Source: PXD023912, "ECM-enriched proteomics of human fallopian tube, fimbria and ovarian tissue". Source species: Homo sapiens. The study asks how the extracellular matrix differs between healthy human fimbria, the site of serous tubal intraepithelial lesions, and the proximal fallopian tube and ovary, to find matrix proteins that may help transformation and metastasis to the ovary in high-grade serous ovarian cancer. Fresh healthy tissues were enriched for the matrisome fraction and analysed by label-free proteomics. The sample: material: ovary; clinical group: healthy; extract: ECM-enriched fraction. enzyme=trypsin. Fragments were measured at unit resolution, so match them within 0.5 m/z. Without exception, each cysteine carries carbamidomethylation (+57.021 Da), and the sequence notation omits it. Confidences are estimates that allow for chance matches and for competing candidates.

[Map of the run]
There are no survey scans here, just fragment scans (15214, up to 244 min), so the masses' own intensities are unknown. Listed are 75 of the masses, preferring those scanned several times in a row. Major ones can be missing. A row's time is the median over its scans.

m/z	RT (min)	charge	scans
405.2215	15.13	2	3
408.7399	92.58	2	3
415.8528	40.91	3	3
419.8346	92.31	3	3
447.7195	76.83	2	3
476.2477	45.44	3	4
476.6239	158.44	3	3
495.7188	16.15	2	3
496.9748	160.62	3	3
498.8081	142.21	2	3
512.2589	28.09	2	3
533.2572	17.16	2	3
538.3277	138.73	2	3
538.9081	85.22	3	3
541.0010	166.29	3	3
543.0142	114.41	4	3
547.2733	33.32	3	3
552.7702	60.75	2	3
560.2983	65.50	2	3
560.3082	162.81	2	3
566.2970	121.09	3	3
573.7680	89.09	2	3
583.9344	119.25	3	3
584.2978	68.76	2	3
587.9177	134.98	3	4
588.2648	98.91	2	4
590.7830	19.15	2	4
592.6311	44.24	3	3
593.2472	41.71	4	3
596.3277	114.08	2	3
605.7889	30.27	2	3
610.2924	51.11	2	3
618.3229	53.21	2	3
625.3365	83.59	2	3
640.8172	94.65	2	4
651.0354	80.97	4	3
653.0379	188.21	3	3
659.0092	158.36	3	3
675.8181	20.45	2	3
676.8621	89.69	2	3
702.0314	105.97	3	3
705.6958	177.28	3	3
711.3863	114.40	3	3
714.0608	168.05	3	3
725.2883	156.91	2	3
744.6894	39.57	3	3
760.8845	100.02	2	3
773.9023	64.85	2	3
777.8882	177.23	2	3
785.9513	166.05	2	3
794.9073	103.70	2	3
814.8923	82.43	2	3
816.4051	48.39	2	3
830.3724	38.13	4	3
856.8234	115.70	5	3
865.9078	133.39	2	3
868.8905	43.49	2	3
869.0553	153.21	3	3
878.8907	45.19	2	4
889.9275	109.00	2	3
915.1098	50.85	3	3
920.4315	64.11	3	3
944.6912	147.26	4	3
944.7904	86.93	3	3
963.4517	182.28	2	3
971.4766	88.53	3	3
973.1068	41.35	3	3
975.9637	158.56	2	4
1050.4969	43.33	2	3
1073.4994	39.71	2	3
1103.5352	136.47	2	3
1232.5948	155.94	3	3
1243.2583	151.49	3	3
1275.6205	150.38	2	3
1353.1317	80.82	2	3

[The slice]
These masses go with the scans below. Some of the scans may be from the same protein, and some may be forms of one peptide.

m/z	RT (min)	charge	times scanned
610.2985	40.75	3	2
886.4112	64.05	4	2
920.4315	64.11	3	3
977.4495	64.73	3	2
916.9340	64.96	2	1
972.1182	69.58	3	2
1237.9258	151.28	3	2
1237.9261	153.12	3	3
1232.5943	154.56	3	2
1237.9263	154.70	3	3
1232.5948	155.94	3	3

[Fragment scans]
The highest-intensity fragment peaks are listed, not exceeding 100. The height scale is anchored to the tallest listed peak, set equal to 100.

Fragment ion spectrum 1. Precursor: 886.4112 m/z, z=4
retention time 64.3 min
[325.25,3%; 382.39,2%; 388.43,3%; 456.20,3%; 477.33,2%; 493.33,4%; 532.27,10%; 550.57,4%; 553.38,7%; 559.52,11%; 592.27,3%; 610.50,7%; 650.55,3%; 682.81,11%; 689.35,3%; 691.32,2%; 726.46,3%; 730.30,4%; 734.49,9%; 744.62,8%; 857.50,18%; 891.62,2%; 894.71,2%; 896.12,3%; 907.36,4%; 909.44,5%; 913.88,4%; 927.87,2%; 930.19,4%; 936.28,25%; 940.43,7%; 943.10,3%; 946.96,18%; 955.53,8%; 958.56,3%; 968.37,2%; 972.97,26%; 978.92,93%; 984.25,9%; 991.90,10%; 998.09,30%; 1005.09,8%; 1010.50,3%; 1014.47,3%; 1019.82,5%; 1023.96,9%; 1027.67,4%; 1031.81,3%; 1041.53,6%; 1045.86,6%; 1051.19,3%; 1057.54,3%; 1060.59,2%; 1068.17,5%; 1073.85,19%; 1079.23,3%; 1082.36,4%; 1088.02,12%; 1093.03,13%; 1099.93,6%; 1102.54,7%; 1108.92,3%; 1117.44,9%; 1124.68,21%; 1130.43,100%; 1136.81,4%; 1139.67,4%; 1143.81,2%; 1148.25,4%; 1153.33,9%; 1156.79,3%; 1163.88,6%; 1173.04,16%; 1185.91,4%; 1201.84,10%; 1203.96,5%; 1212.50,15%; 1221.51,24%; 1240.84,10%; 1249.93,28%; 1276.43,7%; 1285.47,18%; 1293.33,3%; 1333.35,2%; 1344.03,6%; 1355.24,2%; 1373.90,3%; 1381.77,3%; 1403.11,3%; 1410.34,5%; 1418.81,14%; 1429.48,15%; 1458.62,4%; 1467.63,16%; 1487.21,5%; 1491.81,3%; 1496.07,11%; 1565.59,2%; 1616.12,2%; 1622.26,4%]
Matches: {"GP(ox)PGPMGPPGLAGPP(ox)GESGREGAP(ox)GAEGSP(ox)GRDGSP(ox)GAK": "35%", "GPP(ox)GPMGPPGLAGP(ox)PGESGREGAP(ox)GAEGSP(ox)GRDGSP(ox)GAK": "35%"}
Annotated peaks, taking the likeliest candidate: b(4) 325.25, y(6) 532.27, b(6) 553.38, y(12) 2+ 559.52, b(7)-H2O 592.27, b(8)-H2O 689.35, y(24) 3+ or y(16) 2+ 744.62, y(10)-H2O or b(21)-H2O 2+ 955.53, b(22)-H2O 2+ 984.25, y(11) 1060.59, y(35) 3+ 1073.85, b(13) 1102.54, y(12) 1117.44, y(26)-NH3 2+ or y(26)-H2O 2+ 1212.50, y(26) 2+ 1221.51, y(27)-H2O 2+ 1240.84, y(27) 2+ 1249.93, y(28) 2+ or b(29) 2+ 1285.47, y(31) 2+ 1418.81, y(32) 2+ 1467.63, y(33) 2+ 1496.07

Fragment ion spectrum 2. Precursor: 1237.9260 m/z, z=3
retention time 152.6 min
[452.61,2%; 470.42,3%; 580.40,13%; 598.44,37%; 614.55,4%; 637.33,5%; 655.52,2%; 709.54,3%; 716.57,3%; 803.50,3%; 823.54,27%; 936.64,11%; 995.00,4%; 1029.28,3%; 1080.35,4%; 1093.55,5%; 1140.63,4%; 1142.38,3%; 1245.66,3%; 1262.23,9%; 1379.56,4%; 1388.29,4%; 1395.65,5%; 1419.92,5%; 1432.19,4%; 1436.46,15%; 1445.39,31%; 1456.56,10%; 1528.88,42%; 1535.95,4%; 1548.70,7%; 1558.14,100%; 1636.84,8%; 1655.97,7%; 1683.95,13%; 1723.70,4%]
Matches: {"TGDAGPVGP(ox)PGPP(ox)GP(ox)PGPP(ox)GPPSAGFDFSFLPQPPQEK": "10%", "TGDAGPVGP(ox)PGP(ox)PGPP(ox)GPP(ox)GPPSAGFDFSFLPQPPQEK": "10%", "TGDAGPVGPP(ox)GP(ox)PGP(ox)PGPP(ox)GPPSAGFDFSFLPQPPQEK": "10%", "TGDAGPVGPPGP(ox)P(ox)GP(ox)PGPP(ox)GPPSAGFDFSFLPQPPQEK": "5%"}
Annotated peaks, taking the likeliest candidate: b(7)-H2O or y(5)-H2O 580.40, y(5) 598.44, b(8)-H2O 637.33, b(8) 655.52, y(6)-NH3 709.54, y(7) 823.54, y(8) 936.64, y(20) 2+ 1080.35, b(26) 2+ 1140.63, y(24) 2+ 1262.23, y(27) 2+ 1395.65, b(31)-H2O 2+ 1436.46, b(31) 2+ 1445.39, b(17) 1456.56, y(30) 2+ 1528.88, b(18)-H2O 1535.95, y(31) 2+ or b(33) 2+ 1558.14, y(14) 1636.84, y(33) 2+ 1655.97, y(34) 2+ 1683.95, b(20) 1723.70

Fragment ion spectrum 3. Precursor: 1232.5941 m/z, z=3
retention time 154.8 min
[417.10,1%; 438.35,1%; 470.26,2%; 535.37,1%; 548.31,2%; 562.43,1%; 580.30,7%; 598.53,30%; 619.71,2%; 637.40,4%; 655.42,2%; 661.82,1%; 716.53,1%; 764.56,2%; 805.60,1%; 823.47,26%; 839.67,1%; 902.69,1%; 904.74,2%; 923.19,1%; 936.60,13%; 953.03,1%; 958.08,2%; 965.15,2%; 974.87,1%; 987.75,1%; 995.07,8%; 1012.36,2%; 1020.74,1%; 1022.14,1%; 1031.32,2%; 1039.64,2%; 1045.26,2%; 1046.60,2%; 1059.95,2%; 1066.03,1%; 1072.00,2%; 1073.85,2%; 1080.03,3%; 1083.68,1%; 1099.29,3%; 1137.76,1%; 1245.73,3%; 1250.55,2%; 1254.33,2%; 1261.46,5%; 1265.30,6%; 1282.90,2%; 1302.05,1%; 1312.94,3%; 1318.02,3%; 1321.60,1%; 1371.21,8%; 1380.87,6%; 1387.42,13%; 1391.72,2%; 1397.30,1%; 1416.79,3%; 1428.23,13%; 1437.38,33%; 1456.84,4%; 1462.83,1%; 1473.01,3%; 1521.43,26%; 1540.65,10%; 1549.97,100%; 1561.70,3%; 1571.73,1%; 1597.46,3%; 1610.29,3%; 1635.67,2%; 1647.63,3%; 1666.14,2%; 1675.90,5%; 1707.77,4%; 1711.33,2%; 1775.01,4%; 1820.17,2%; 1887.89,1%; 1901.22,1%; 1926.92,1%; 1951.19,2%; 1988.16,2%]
Matches: {"TGDAGPVGPP(ox)GPP(ox)GP(ox)PGPPGPPSAGFDFSFLPQPPQEK": "10%", "TGDAGPVGPP(ox)GP(ox)PGPP(ox)GPPGPPSAGFDFSFLPQPPQEK": "10%", "TGDAGPVGPP(ox)GP(ox)P(ox)GPPGPPGPPSAGFDFSFLPQPPQEK": "5%"}
Annotated peaks, taking the likeliest candidate: y(5) 598.53, b(8)-H2O 637.40, b(8) 655.42, y(7) 823.47, y(8) 936.60, y(24) 2+ 1254.33, y(25) 2+ 1282.90, y(11) 1318.02, b(30) 2+ 1380.87, y(27) 2+ 1387.42, b(31)-H2O 2+ 1428.23, b(31) 2+ 1437.38, b(17) 1456.84, y(29) 2+ 1473.01, y(30) 2+ 1521.43, b(33)-H2O 2+ or y(31)-H2O 2+ 1540.65, y(31) 2+ or b(33) 2+ 1549.97

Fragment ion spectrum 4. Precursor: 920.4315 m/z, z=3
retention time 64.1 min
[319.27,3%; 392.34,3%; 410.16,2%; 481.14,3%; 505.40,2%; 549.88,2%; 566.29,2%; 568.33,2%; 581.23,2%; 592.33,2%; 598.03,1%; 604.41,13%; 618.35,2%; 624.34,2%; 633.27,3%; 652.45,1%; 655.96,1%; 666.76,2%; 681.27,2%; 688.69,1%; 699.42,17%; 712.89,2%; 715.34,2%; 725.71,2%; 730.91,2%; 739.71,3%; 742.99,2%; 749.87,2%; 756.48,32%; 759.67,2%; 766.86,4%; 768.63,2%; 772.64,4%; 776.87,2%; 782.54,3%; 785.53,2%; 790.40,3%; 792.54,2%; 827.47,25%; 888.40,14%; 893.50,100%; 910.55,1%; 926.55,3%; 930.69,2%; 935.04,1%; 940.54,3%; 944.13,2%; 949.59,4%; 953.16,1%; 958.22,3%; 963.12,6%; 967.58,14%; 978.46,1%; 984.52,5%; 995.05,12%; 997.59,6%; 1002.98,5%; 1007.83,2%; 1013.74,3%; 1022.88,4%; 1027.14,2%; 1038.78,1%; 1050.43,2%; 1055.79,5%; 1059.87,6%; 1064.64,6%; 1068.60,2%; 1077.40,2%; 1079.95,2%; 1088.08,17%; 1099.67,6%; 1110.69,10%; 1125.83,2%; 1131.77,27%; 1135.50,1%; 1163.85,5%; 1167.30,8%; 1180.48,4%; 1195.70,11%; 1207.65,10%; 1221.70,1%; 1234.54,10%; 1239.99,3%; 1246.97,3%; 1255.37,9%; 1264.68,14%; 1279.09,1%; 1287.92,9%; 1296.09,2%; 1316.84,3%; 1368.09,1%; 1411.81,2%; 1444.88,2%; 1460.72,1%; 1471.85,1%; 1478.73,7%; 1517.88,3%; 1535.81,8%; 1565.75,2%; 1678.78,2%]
Matches: {"QGPSGASGERGPP(ox)GP(ox)MGPP(ox)GLAGPPGESGR": "50%", "QGPSGASGERGPP(ox)GPM(ox)GPP(ox)GLAGPPGESGR": "20%"}
Annotated peaks, taking the likeliest candidate: y(3) 319.27, b(5)-NH3 410.16, y(5) 505.40, b(7)-NH3 568.33, y(13) 2+ 604.41, y(7) 699.42, y(8) 756.48, y(9) 827.47, y(19) 2+ 888.40, y(10) 940.54, b(11) 984.52, y(21) 2+ 995.05, y(11) 997.59, y(22) 2+ 1059.87, y(23) 2+ 1088.08, y(12) 1110.69, y(24) 2+ 1131.77, y(25) 2+ 1167.30, y(26) 2+ 1195.70, y(13) 1207.65, b(14)-NH3 1234.54, y(14) 1264.68, y(28) 2+ 1287.92, b(16)-NH3 1478.73, y(18) 1678.78

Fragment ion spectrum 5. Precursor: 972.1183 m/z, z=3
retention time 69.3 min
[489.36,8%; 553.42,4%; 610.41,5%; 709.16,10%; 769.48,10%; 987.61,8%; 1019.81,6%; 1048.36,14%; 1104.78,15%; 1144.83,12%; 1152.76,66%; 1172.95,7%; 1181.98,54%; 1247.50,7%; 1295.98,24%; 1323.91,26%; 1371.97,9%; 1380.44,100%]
Matches: {"GPP(ox)GPMGPP(ox)GLAGPPGESGREGAP(ox)GAEGSP(ox)GR": "20%", "GPP(ox)GPMGPP(ox)GLAGPP(ox)GESGREGAPGAEGSP(ox)GR": "5%", "GPP(ox)GPMGPPGLAGPP(ox)GESGREGAP(ox)GAEGSP(ox)GR": "5%"}
Annotated peaks, taking the likeliest candidate: y(5) 489.36, b(6) 553.42, b(7) 610.41, y(15) 2+ 709.16, y(25) 3+ 769.48, y(11) 987.61, y(23) 2+ 1048.36, y(24) 2+ or b(25)-H2O 2+ 1104.78, y(25) 2+ 1152.76, y(26)-H2O 2+ 1172.95, y(26) 2+ 1181.98, y(27) 2+ 1247.50, y(28) 2+ 1295.98, y(29) 2+ 1323.91, y(30)-H2O 2+ 1371.97, y(30) 2+ 1380.44

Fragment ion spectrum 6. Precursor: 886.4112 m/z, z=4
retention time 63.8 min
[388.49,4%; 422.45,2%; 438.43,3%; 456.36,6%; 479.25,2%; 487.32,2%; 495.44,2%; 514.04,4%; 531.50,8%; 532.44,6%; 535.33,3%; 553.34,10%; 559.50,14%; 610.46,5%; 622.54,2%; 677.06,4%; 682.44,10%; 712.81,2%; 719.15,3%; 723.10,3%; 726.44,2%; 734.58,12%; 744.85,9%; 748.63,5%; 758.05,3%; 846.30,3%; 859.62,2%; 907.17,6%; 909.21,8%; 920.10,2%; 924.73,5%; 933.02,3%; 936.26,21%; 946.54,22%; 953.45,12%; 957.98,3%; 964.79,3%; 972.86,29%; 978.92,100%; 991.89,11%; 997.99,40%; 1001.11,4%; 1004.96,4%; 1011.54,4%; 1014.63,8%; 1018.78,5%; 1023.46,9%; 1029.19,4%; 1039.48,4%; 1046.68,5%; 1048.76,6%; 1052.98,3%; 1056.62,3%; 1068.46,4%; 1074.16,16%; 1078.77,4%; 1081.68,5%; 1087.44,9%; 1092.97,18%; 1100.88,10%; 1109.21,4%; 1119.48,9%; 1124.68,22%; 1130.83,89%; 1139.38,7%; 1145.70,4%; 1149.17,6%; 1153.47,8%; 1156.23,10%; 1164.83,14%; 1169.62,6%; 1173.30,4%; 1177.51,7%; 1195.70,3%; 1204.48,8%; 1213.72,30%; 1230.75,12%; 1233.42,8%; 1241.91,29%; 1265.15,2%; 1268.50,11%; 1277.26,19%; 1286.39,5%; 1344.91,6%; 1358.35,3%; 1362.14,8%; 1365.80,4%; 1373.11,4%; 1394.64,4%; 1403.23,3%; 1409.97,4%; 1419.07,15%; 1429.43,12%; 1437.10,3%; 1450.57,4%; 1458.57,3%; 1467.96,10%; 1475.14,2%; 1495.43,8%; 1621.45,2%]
Matches: {"GPP(ox)GPMGPP(ox)GLAGPP(ox)GESGREGAPGAEGSP(ox)GRDGSP(ox)GAK": "55%"}
Annotated peaks: b(6)-H2O 535.33, b(6) 553.34, y(12) 2+ 559.50, b(7) 610.46, y(31) 3+ 946.54, y(32) 3+ 978.92, b(22) 2+ 1001.11, b(26) 2+ 1149.17, y(25) 2+ 1164.83, b(27) 2+ 1213.72, y(27) 2+ or b(28) 2+ 1241.91, y(28) 2+ 1277.26, y(31) 2+ 1419.07

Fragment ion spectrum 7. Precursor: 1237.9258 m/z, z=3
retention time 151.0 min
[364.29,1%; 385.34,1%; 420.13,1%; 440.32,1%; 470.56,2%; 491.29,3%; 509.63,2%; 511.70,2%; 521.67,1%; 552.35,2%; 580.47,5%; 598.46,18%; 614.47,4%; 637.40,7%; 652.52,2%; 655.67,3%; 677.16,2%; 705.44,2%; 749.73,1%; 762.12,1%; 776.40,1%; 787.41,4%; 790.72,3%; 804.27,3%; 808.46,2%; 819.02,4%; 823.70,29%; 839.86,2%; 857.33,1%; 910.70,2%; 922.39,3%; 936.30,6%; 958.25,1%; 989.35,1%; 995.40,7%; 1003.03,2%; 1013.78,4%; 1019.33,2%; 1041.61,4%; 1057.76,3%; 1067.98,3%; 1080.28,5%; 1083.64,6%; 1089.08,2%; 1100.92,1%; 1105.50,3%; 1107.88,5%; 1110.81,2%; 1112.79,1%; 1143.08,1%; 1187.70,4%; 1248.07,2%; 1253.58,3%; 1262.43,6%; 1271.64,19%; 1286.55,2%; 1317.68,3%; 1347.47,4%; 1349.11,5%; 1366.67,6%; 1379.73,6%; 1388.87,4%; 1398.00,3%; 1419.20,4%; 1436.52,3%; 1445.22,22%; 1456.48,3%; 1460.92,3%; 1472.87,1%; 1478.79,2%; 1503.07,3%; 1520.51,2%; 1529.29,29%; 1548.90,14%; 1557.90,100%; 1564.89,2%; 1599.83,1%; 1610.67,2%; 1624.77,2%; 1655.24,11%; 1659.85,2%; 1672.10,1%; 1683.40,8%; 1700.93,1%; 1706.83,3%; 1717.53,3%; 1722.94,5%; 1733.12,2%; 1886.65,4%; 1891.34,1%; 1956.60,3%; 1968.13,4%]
Matches: {"TGDAGPVGP(ox)PGPP(ox)GPP(ox)GPPGP(ox)PSAGFDFSFLPQPPQEK": "15%", "TGDAGPVGP(ox)PGPP(ox)GP(ox)PGPP(ox)GPPSAGFDFSFLPQPPQEK": "15%"}
Annotated peaks, taking the likeliest candidate: y(5) or b(7) 598.46, b(8)-H2O 637.40, y(13) 2+ 790.72, y(14) 2+ 819.02, y(7) 823.70, b(11) 922.39, y(20) 2+ 1080.28, y(9) 1083.64, y(24) 2+ 1262.43, b(28) 2+ 1271.64, b(15) 1286.55, y(11) 1317.68, y(26) 2+ 1347.47, b(30)-H2O 2+ 1379.73, b(30) 2+ 1388.87, b(31) 2+ 1445.22, y(30) 2+ 1529.29, b(33)-H2O 2+ or y(31)-H2O 2+ 1548.90, y(31) 2+ or b(33) 2+ 1557.90, b(35) 2+ 1655.24

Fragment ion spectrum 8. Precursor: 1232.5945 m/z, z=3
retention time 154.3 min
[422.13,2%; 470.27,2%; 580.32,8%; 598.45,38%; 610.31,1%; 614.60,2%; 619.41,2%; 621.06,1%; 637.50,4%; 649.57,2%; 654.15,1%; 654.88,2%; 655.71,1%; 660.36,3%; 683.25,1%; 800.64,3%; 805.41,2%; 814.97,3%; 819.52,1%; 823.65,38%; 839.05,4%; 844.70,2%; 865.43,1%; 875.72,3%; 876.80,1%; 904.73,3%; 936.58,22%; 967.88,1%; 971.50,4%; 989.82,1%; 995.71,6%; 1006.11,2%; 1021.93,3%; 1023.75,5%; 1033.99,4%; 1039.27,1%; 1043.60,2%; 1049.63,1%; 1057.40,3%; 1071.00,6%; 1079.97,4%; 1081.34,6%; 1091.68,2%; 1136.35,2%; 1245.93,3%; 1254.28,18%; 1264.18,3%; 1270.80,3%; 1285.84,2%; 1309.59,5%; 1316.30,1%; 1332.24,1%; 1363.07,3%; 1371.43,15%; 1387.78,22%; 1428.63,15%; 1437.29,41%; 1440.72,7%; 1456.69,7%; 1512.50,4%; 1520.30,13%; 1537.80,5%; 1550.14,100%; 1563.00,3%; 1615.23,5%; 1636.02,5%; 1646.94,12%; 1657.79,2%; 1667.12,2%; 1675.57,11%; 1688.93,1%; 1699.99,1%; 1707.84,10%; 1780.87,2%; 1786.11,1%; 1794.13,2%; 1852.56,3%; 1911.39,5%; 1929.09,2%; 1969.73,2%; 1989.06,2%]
Matches: {"TGDAGPVGPP(ox)GPPGPP(ox)GPP(ox)GPPSAGFDFSFLPQPPQEK": "25%", "TGDAGPVGP(ox)PGPP(ox)GPPGPP(ox)GPPSAGFDFSFLPQPPQEK": "5%"}
Annotated peaks, taking the likeliest candidate: y(5) 598.45, y(7)-H2O 805.41, y(7) 823.65, b(10) 865.43, y(8) 936.58, y(19) 2+ 1023.75, y(20) 2+ 1079.97, b(15) 1270.80, y(27) 2+ 1387.78, b(31)-H2O 2+ or b(31)-NH3 2+ 1428.63, b(31) 2+ 1437.29, b(17) 1440.72, b(18) 1537.80, y(31) 2+ or b(33) 2+ 1550.14, b(35) 2+ 1646.94, b(20) or y(15) 1707.84

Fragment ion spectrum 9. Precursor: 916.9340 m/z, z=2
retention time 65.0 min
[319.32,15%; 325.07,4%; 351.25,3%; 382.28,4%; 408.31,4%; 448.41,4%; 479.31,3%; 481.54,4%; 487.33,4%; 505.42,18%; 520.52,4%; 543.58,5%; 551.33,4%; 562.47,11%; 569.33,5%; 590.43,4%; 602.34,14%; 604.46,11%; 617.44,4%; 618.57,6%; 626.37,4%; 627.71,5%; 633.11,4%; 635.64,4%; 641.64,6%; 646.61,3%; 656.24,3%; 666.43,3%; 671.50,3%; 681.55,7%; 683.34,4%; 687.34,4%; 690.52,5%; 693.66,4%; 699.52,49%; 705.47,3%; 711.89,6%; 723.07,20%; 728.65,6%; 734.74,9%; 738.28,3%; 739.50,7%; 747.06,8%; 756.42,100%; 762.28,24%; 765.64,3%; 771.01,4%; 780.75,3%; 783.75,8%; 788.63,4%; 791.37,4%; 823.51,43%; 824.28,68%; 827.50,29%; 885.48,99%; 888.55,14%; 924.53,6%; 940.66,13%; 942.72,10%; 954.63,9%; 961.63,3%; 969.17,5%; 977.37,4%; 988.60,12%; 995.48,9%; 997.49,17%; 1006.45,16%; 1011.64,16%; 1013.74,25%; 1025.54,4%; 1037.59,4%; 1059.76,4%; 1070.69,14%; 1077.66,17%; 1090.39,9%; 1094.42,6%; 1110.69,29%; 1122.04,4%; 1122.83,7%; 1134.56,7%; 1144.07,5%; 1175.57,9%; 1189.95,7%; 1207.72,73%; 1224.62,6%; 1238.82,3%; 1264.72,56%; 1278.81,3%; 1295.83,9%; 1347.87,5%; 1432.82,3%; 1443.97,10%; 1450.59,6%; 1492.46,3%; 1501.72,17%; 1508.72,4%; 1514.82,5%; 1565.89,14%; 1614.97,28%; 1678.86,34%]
Matches: {"GPP(ox)GP(ox)MGPP(ox)GLAGPPGESGR": "40%", "GPP(ox)GPM(ox)GPP(ox)GLAGPPGESGR": "25%"}
Annotated peaks, taking the likeliest candidate: y(3) 319.32, y(4) 448.41, y(5)-H2O 487.33, y(5) 505.42, b(6)-H2O 551.33, b(6) 569.33, y(6) 602.34, y(13) 2+ 604.46, b(7) 626.37, y(14) 2+ 633.11, y(7) 699.52, b(8)-H2O 705.47, y(8)-NH3 739.50, y(8) 756.42, y(9) 827.50, y(19) 2+ 888.55, y(10) 940.66, b(11)-H2O 988.60, y(11) 997.49, b(11) 1006.45, b(12) 1077.66, y(12) 1110.69, b(13) 1134.56, y(13) 1207.72, y(14) 1264.72, y(16) 1508.72, b(17) 1514.82, y(17) 1565.89, y(18) 1678.86

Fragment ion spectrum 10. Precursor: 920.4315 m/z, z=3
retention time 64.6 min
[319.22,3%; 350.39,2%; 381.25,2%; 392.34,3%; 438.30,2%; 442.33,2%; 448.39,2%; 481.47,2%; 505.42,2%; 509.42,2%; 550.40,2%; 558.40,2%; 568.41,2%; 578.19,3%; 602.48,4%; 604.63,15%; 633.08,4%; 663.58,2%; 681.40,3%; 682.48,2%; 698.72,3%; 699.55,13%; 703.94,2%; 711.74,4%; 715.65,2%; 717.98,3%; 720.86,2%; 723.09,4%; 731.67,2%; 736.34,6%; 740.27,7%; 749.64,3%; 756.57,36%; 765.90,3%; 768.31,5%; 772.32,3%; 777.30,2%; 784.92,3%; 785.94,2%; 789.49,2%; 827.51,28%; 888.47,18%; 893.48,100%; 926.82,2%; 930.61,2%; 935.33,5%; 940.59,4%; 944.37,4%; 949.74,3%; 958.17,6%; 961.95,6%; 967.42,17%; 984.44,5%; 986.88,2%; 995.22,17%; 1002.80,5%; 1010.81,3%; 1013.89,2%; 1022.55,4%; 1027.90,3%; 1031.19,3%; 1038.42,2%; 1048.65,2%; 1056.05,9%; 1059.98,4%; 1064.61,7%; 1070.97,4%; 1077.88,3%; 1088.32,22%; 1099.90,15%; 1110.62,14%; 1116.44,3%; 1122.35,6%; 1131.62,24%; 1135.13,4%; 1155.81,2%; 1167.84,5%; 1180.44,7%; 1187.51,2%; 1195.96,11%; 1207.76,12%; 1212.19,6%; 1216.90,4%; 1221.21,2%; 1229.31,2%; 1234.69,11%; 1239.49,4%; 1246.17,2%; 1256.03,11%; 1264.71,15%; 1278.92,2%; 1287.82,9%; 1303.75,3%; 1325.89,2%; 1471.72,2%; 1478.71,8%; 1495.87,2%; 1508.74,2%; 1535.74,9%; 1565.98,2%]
Matches: {"QGPSGASGERGPP(ox)GP(ox)MGPP(ox)GLAGPPGESGR": "55%", "QGPSGASGERGPP(ox)GPM(ox)GPP(ox)GLAGPPGESGR": "10%"}
Annotated peaks, taking the likeliest candidate: y(3) 319.22, b(7)-NH3 568.41, y(6) 602.48, y(13) 2+ 604.63, y(7)-H2O 681.40, y(7)-H2O iso1 682.48, y(7) 699.55, y(8) 756.57, y(9) 827.51, y(19) 2+ 888.47, y(10) 940.59, b(21) 2+ or b(11)-NH3 967.42, y(21) 2+ 995.22, b(22) 2+ 1002.80, b(23) 2+ 1031.19, b(12)-NH3 1064.61, y(23) 2+ 1088.32, y(12) 1110.62, y(24) 2+ 1131.62, y(26) 2+ 1195.96, y(13) 1207.76, b(14)-NH3 1234.69, b(28)-H2O 2+ or b(28)-NH3 2+ 1256.03, y(14) 1264.71, y(28) 2+ 1287.82, b(16)-NH3 1478.71, b(17)-NH3 1535.74, y(17) 1565.98

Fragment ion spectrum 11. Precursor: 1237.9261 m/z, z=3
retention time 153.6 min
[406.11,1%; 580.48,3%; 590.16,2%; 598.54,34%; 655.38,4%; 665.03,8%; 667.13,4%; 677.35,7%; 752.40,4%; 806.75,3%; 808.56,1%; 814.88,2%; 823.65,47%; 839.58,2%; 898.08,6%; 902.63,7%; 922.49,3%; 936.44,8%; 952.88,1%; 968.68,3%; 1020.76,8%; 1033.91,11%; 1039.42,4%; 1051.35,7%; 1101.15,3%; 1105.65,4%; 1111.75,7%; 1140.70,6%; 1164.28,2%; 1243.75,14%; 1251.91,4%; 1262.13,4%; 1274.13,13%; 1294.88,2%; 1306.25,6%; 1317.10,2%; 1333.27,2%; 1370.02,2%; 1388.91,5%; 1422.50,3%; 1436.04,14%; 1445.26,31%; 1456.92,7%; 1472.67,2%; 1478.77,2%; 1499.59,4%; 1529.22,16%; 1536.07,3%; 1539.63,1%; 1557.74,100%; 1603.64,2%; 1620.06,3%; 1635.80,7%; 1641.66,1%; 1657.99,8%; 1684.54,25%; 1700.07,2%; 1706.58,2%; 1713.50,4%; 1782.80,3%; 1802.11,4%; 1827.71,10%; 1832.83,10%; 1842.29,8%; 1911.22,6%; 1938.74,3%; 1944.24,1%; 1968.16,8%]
Matches: {"TGDAGPVGPP(ox)GP(ox)PGP(ox)P(ox)GPPGPPSAGFDFSFLPQPPQEK": "10%", "TGDAGPVGPP(ox)GPP(ox)GP(ox)PGPPGPP(ox)SAGFDFSFLPQPPQEK": "5%", "TGDAGPVGPP(ox)GP(ox)PGPP(ox)GPPGPP(ox)SAGFDFSFLPQPPQEK": "5%", "TGDAGPVGPP(ox)GP(ox)PGP(ox)PGPP(ox)GPPSAGFDFSFLPQPPQEK": "5%"}
Annotated peaks, taking the likeliest candidate: y(5) 598.54, b(8) 655.38, b(9) 752.40, y(7) 823.65, y(16) 2+ 898.08, b(11) 922.49, y(21)-H2O 2+ 1111.75, b(29)-H2O 2+ 1306.25, b(30) 2+ 1388.91, b(31) 2+ 1445.26, y(30) 2+ 1529.22, y(31) 2+ or b(33) 2+ 1557.74, y(14)-NH3 1620.06, y(34) 2+ 1684.54

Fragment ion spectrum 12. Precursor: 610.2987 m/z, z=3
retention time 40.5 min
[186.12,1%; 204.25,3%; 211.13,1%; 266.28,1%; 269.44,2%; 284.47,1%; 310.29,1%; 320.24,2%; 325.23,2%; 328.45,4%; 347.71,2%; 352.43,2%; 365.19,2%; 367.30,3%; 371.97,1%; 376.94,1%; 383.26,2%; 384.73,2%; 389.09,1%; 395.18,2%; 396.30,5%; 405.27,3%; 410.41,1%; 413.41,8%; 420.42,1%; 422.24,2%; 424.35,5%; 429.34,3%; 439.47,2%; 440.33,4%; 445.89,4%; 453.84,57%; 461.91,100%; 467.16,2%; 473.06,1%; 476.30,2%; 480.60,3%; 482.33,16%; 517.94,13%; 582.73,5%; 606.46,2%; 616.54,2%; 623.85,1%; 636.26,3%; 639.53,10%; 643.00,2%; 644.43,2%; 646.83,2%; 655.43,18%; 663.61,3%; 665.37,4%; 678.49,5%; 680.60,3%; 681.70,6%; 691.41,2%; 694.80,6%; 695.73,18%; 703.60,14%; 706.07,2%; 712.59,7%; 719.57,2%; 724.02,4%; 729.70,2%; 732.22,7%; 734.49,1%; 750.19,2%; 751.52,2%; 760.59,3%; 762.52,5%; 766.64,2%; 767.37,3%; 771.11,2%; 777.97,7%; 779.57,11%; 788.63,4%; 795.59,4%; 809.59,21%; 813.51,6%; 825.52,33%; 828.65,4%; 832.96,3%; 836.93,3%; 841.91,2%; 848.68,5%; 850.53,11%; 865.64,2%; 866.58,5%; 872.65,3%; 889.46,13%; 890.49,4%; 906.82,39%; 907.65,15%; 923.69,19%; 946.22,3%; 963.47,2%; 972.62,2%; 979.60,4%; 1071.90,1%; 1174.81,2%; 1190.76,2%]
Matches: {"VGP(ox)P(ox)GPSGNAGPP(ox)GPP(ox)GPAGK": "35%", "VGPP(ox)GP(ox)SGNAGPP(ox)GPP(ox)GPAGK": "15%", "VGP(ox)P(ox)GPSGNAGPPGP(ox)P(ox)GPAGK": "5%", "VGPP(ox)GPSGNAGPP(ox)GP(ox)P(ox)GPAGK": "5%"}
Annotated peaks, taking the likeliest candidate: y(2) 204.25, y(5) 429.34, b(5) 440.33, y(10) 2+ 453.84, b(11) 2+ 461.91, y(11) 2+ 482.33, y(12) 2+ 517.94, y(7) 639.53, b(8)-H2O 663.61, b(8) 681.70, y(16) 2+ 695.73, b(17) 2+ 729.70, b(9) 795.59, y(9) 809.59, y(20) 2+ 865.64, b(10) 866.58, y(10) 906.82, y(10) iso1 907.65, b(11) 923.69, b(14) 1190.76

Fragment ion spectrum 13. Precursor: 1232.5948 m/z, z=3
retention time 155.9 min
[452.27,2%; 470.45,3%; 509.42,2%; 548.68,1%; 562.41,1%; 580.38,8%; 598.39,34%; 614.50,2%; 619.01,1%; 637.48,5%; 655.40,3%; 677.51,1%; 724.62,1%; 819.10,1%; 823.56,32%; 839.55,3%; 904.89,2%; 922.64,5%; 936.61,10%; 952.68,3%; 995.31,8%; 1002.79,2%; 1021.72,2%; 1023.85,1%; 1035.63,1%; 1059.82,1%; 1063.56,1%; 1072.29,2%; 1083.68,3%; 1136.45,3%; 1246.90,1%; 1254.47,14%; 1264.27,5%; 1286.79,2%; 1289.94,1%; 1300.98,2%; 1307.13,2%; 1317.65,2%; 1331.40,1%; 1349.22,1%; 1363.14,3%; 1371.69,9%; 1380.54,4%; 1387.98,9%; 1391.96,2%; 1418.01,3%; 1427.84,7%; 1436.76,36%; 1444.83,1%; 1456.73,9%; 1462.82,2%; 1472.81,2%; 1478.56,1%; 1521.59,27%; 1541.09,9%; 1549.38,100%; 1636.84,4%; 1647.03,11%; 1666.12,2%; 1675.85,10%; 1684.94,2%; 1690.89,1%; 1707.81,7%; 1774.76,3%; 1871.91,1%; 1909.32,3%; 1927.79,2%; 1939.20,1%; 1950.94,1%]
Matches: {"TGDAGPVGPP(ox)GPP(ox)GPP(ox)GPPGPPSAGFDFSFLPQPPQEK": "30%", "TGDAGPVGPP(ox)GP(ox)PGPP(ox)GPPGPPSAGFDFSFLPQPPQEK": "5%"}
Annotated peaks, taking the likeliest candidate: b(7)-H2O or y(5)-H2O 580.38, y(5) or b(7) 598.39, b(8)-H2O 637.48, b(8) 655.40, y(7) 823.56, b(11) 922.64, y(8) 936.61, b(23) 2+ or y(18) 2+ 995.31, b(24)-H2O 2+ 1021.72, y(20) 2+ 1072.29, y(9) 1083.68, y(24) 2+ 1254.47, b(29) 2+ 1307.13, y(11) 1317.65, a(16) or b(30)-H2O 2+ 1371.69, y(27) 2+ 1387.98, b(31) 2+ 1436.76, b(17) 1456.73, y(29) 2+ 1472.81, y(30) 2+ 1521.59, b(33)-H2O 2+ or y(31)-H2O 2+ 1541.09, y(31) 2+ or b(33) 2+ 1549.38, y(14) 1636.84, b(35) 2+ 1647.03, y(34) 2+ 1675.85

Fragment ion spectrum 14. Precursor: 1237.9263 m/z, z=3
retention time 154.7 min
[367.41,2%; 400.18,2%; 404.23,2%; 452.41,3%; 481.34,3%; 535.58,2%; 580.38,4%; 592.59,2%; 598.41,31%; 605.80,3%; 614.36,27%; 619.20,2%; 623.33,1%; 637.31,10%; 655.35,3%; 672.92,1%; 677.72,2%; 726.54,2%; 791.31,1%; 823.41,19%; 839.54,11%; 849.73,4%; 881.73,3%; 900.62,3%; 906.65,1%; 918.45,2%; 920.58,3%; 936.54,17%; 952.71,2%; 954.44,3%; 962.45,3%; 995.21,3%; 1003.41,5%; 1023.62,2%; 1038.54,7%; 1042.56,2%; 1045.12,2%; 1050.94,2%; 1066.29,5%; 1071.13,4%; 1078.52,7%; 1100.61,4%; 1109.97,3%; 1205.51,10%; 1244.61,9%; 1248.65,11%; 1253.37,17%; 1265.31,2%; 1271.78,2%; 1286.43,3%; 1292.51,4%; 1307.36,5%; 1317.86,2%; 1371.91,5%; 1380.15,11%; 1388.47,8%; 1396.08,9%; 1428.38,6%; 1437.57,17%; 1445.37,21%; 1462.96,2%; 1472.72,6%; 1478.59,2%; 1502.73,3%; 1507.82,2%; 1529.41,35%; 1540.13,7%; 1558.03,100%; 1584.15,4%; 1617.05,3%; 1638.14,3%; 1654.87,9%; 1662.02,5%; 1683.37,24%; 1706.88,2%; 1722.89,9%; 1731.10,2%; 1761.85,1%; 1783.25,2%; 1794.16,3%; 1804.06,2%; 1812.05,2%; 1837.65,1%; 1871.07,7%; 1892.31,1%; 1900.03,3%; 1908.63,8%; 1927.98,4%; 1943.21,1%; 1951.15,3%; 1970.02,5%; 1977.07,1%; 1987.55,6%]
Matches: {"TGDAGPVGP(ox)P(ox)GPP(ox)GPP(ox)GPPGPPSAGFDFSFLPQPPQEK": "15%", "TGDAGPVGPP(ox)GP(ox)P(ox)GPP(ox)GPPGPPSAGFDFSFLPQPPQEK": "15%"}
Annotated peaks, taking the likeliest candidate: y(3) 404.23, b(6)-H2O 481.34, y(5) 598.41, b(8)-H2O 637.31, b(8) 655.35, y(6) 726.54, y(7) 823.41, y(8) 936.54, y(18) 2+ 995.21, y(19) 2+ 1023.62, b(24) 2+ 1038.54, b(14) 1205.51, b(28) 2+ 1271.78, y(11) 1317.86, b(31) 2+ 1445.37, y(30) 2+ 1529.41, y(31) 2+ or b(33) 2+ 1558.03, b(35) 2+ 1654.87

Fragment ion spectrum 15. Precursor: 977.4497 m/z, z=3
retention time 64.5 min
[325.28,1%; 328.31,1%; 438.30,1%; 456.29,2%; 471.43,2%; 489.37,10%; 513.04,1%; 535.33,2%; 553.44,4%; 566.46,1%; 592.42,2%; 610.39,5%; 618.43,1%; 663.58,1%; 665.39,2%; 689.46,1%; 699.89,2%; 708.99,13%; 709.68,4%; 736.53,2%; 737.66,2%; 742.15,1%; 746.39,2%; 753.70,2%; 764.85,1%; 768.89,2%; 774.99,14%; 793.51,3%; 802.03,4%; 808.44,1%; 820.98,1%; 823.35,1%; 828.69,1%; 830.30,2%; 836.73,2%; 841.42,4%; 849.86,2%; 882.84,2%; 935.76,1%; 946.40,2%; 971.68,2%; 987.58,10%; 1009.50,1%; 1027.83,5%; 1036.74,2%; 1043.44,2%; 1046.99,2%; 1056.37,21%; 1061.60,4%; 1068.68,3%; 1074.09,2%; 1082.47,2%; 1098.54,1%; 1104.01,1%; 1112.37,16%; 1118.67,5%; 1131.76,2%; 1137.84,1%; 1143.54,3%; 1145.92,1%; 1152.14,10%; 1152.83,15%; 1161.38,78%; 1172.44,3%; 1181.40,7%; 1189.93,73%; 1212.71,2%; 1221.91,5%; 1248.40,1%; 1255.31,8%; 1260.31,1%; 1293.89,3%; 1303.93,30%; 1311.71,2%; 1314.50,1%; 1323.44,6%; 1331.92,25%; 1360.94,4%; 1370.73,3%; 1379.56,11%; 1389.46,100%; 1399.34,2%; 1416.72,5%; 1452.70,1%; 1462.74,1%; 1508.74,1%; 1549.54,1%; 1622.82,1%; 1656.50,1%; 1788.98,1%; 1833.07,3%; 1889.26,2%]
Matches: {"GPP(ox)GPMGPP(ox)GLAGP(ox)PGESGREGAP(ox)GAEGSP(ox)GR": "35%", "GP(ox)PGPMGPP(ox)GLAGPP(ox)GESGREGAP(ox)GAEGSP(ox)GR": "35%"}
Annotated peaks, taking the likeliest candidate: y(5) 489.37, b(6) 553.44, b(7)-H2O 592.42, b(7) 610.39, y(14) 2+ 665.39, y(15) 2+ 708.99, y(11) 987.58, b(23) 2+ 1036.74, y(23) 2+ 1056.37, b(12) 1061.60, y(24) 2+ or b(25)-H2O 2+ 1112.37, b(13) 1118.67, y(25)-H2O 2+ 1152.14, y(25)-NH3 2+ 1152.83, y(25) 2+ 1161.38, y(26) 2+ 1189.93, b(27)-H2O 2+ 1212.71, b(27) 2+ 1221.91, y(27) 2+ 1255.31, b(29) 2+ 1293.89, y(28) 2+ 1303.93, y(29)-H2O 2+ 1323.44, y(29) 2+ 1331.92, y(15) 1416.72

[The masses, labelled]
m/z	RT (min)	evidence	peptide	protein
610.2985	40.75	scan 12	VGP(ox)P(ox)GPSGNAGPP(ox)GPP(ox)GPAGK (only a guess)	COL1A1, if the peptide is right
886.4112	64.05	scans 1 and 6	GPP(ox)GPMGPP(ox)GLAGPP(ox)GESGREGAPGAEGSP(ox)GRDGSP(ox)GAK (uncertain)	COL1A1, if the peptide is right
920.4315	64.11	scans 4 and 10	QGPSGASGERGPP(ox)GP(ox)MGPP(ox)GLAGPPGESGR (uncertain)	COL1A1, if the peptide is right
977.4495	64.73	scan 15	GPP(ox)GPMGPP(ox)GLAGP(ox)PGESGREGAP(ox)GAEGSP(ox)GR (only a guess)	COL1A1, if the peptide is right
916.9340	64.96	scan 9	GPP(ox)GP(ox)MGPP(ox)GLAGPPGESGR (only a guess)	COL1A1, if the peptide is right
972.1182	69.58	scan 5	GPP(ox)GPMGPP(ox)GLAGPPGESGREGAP(ox)GAEGSP(ox)GR (only a guess)	COL1A1, if the peptide is right
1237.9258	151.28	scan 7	TGDAGPVGP(ox)PGPP(ox)GPP(ox)GPPGP(ox)PSAGFDFSFLPQPPQEK (only a guess)	COL1A1, if the peptide is right
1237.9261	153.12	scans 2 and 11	TGDAGPVGPP(ox)GP(ox)PGP(ox)P(ox)GPPGPPSAGFDFSFLPQPPQEK (only a guess)	COL1A1, if the peptide is right
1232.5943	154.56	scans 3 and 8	TGDAGPVGPP(ox)GPPGPP(ox)GPP(ox)GPPSAGFDFSFLPQPPQEK (only a guess)	COL1A1, if the peptide is right
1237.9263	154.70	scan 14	TGDAGPVGP(ox)P(ox)GPP(ox)GPP(ox)GPPGPPSAGFDFSFLPQPPQEK (only a guess)	COL1A1, if the peptide is right
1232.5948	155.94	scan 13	TGDAGPVGPP(ox)GPP(ox)GPP(ox)GPPGPPSAGFDFSFLPQPPQEK (only a guess)	COL1A1, if the peptide is right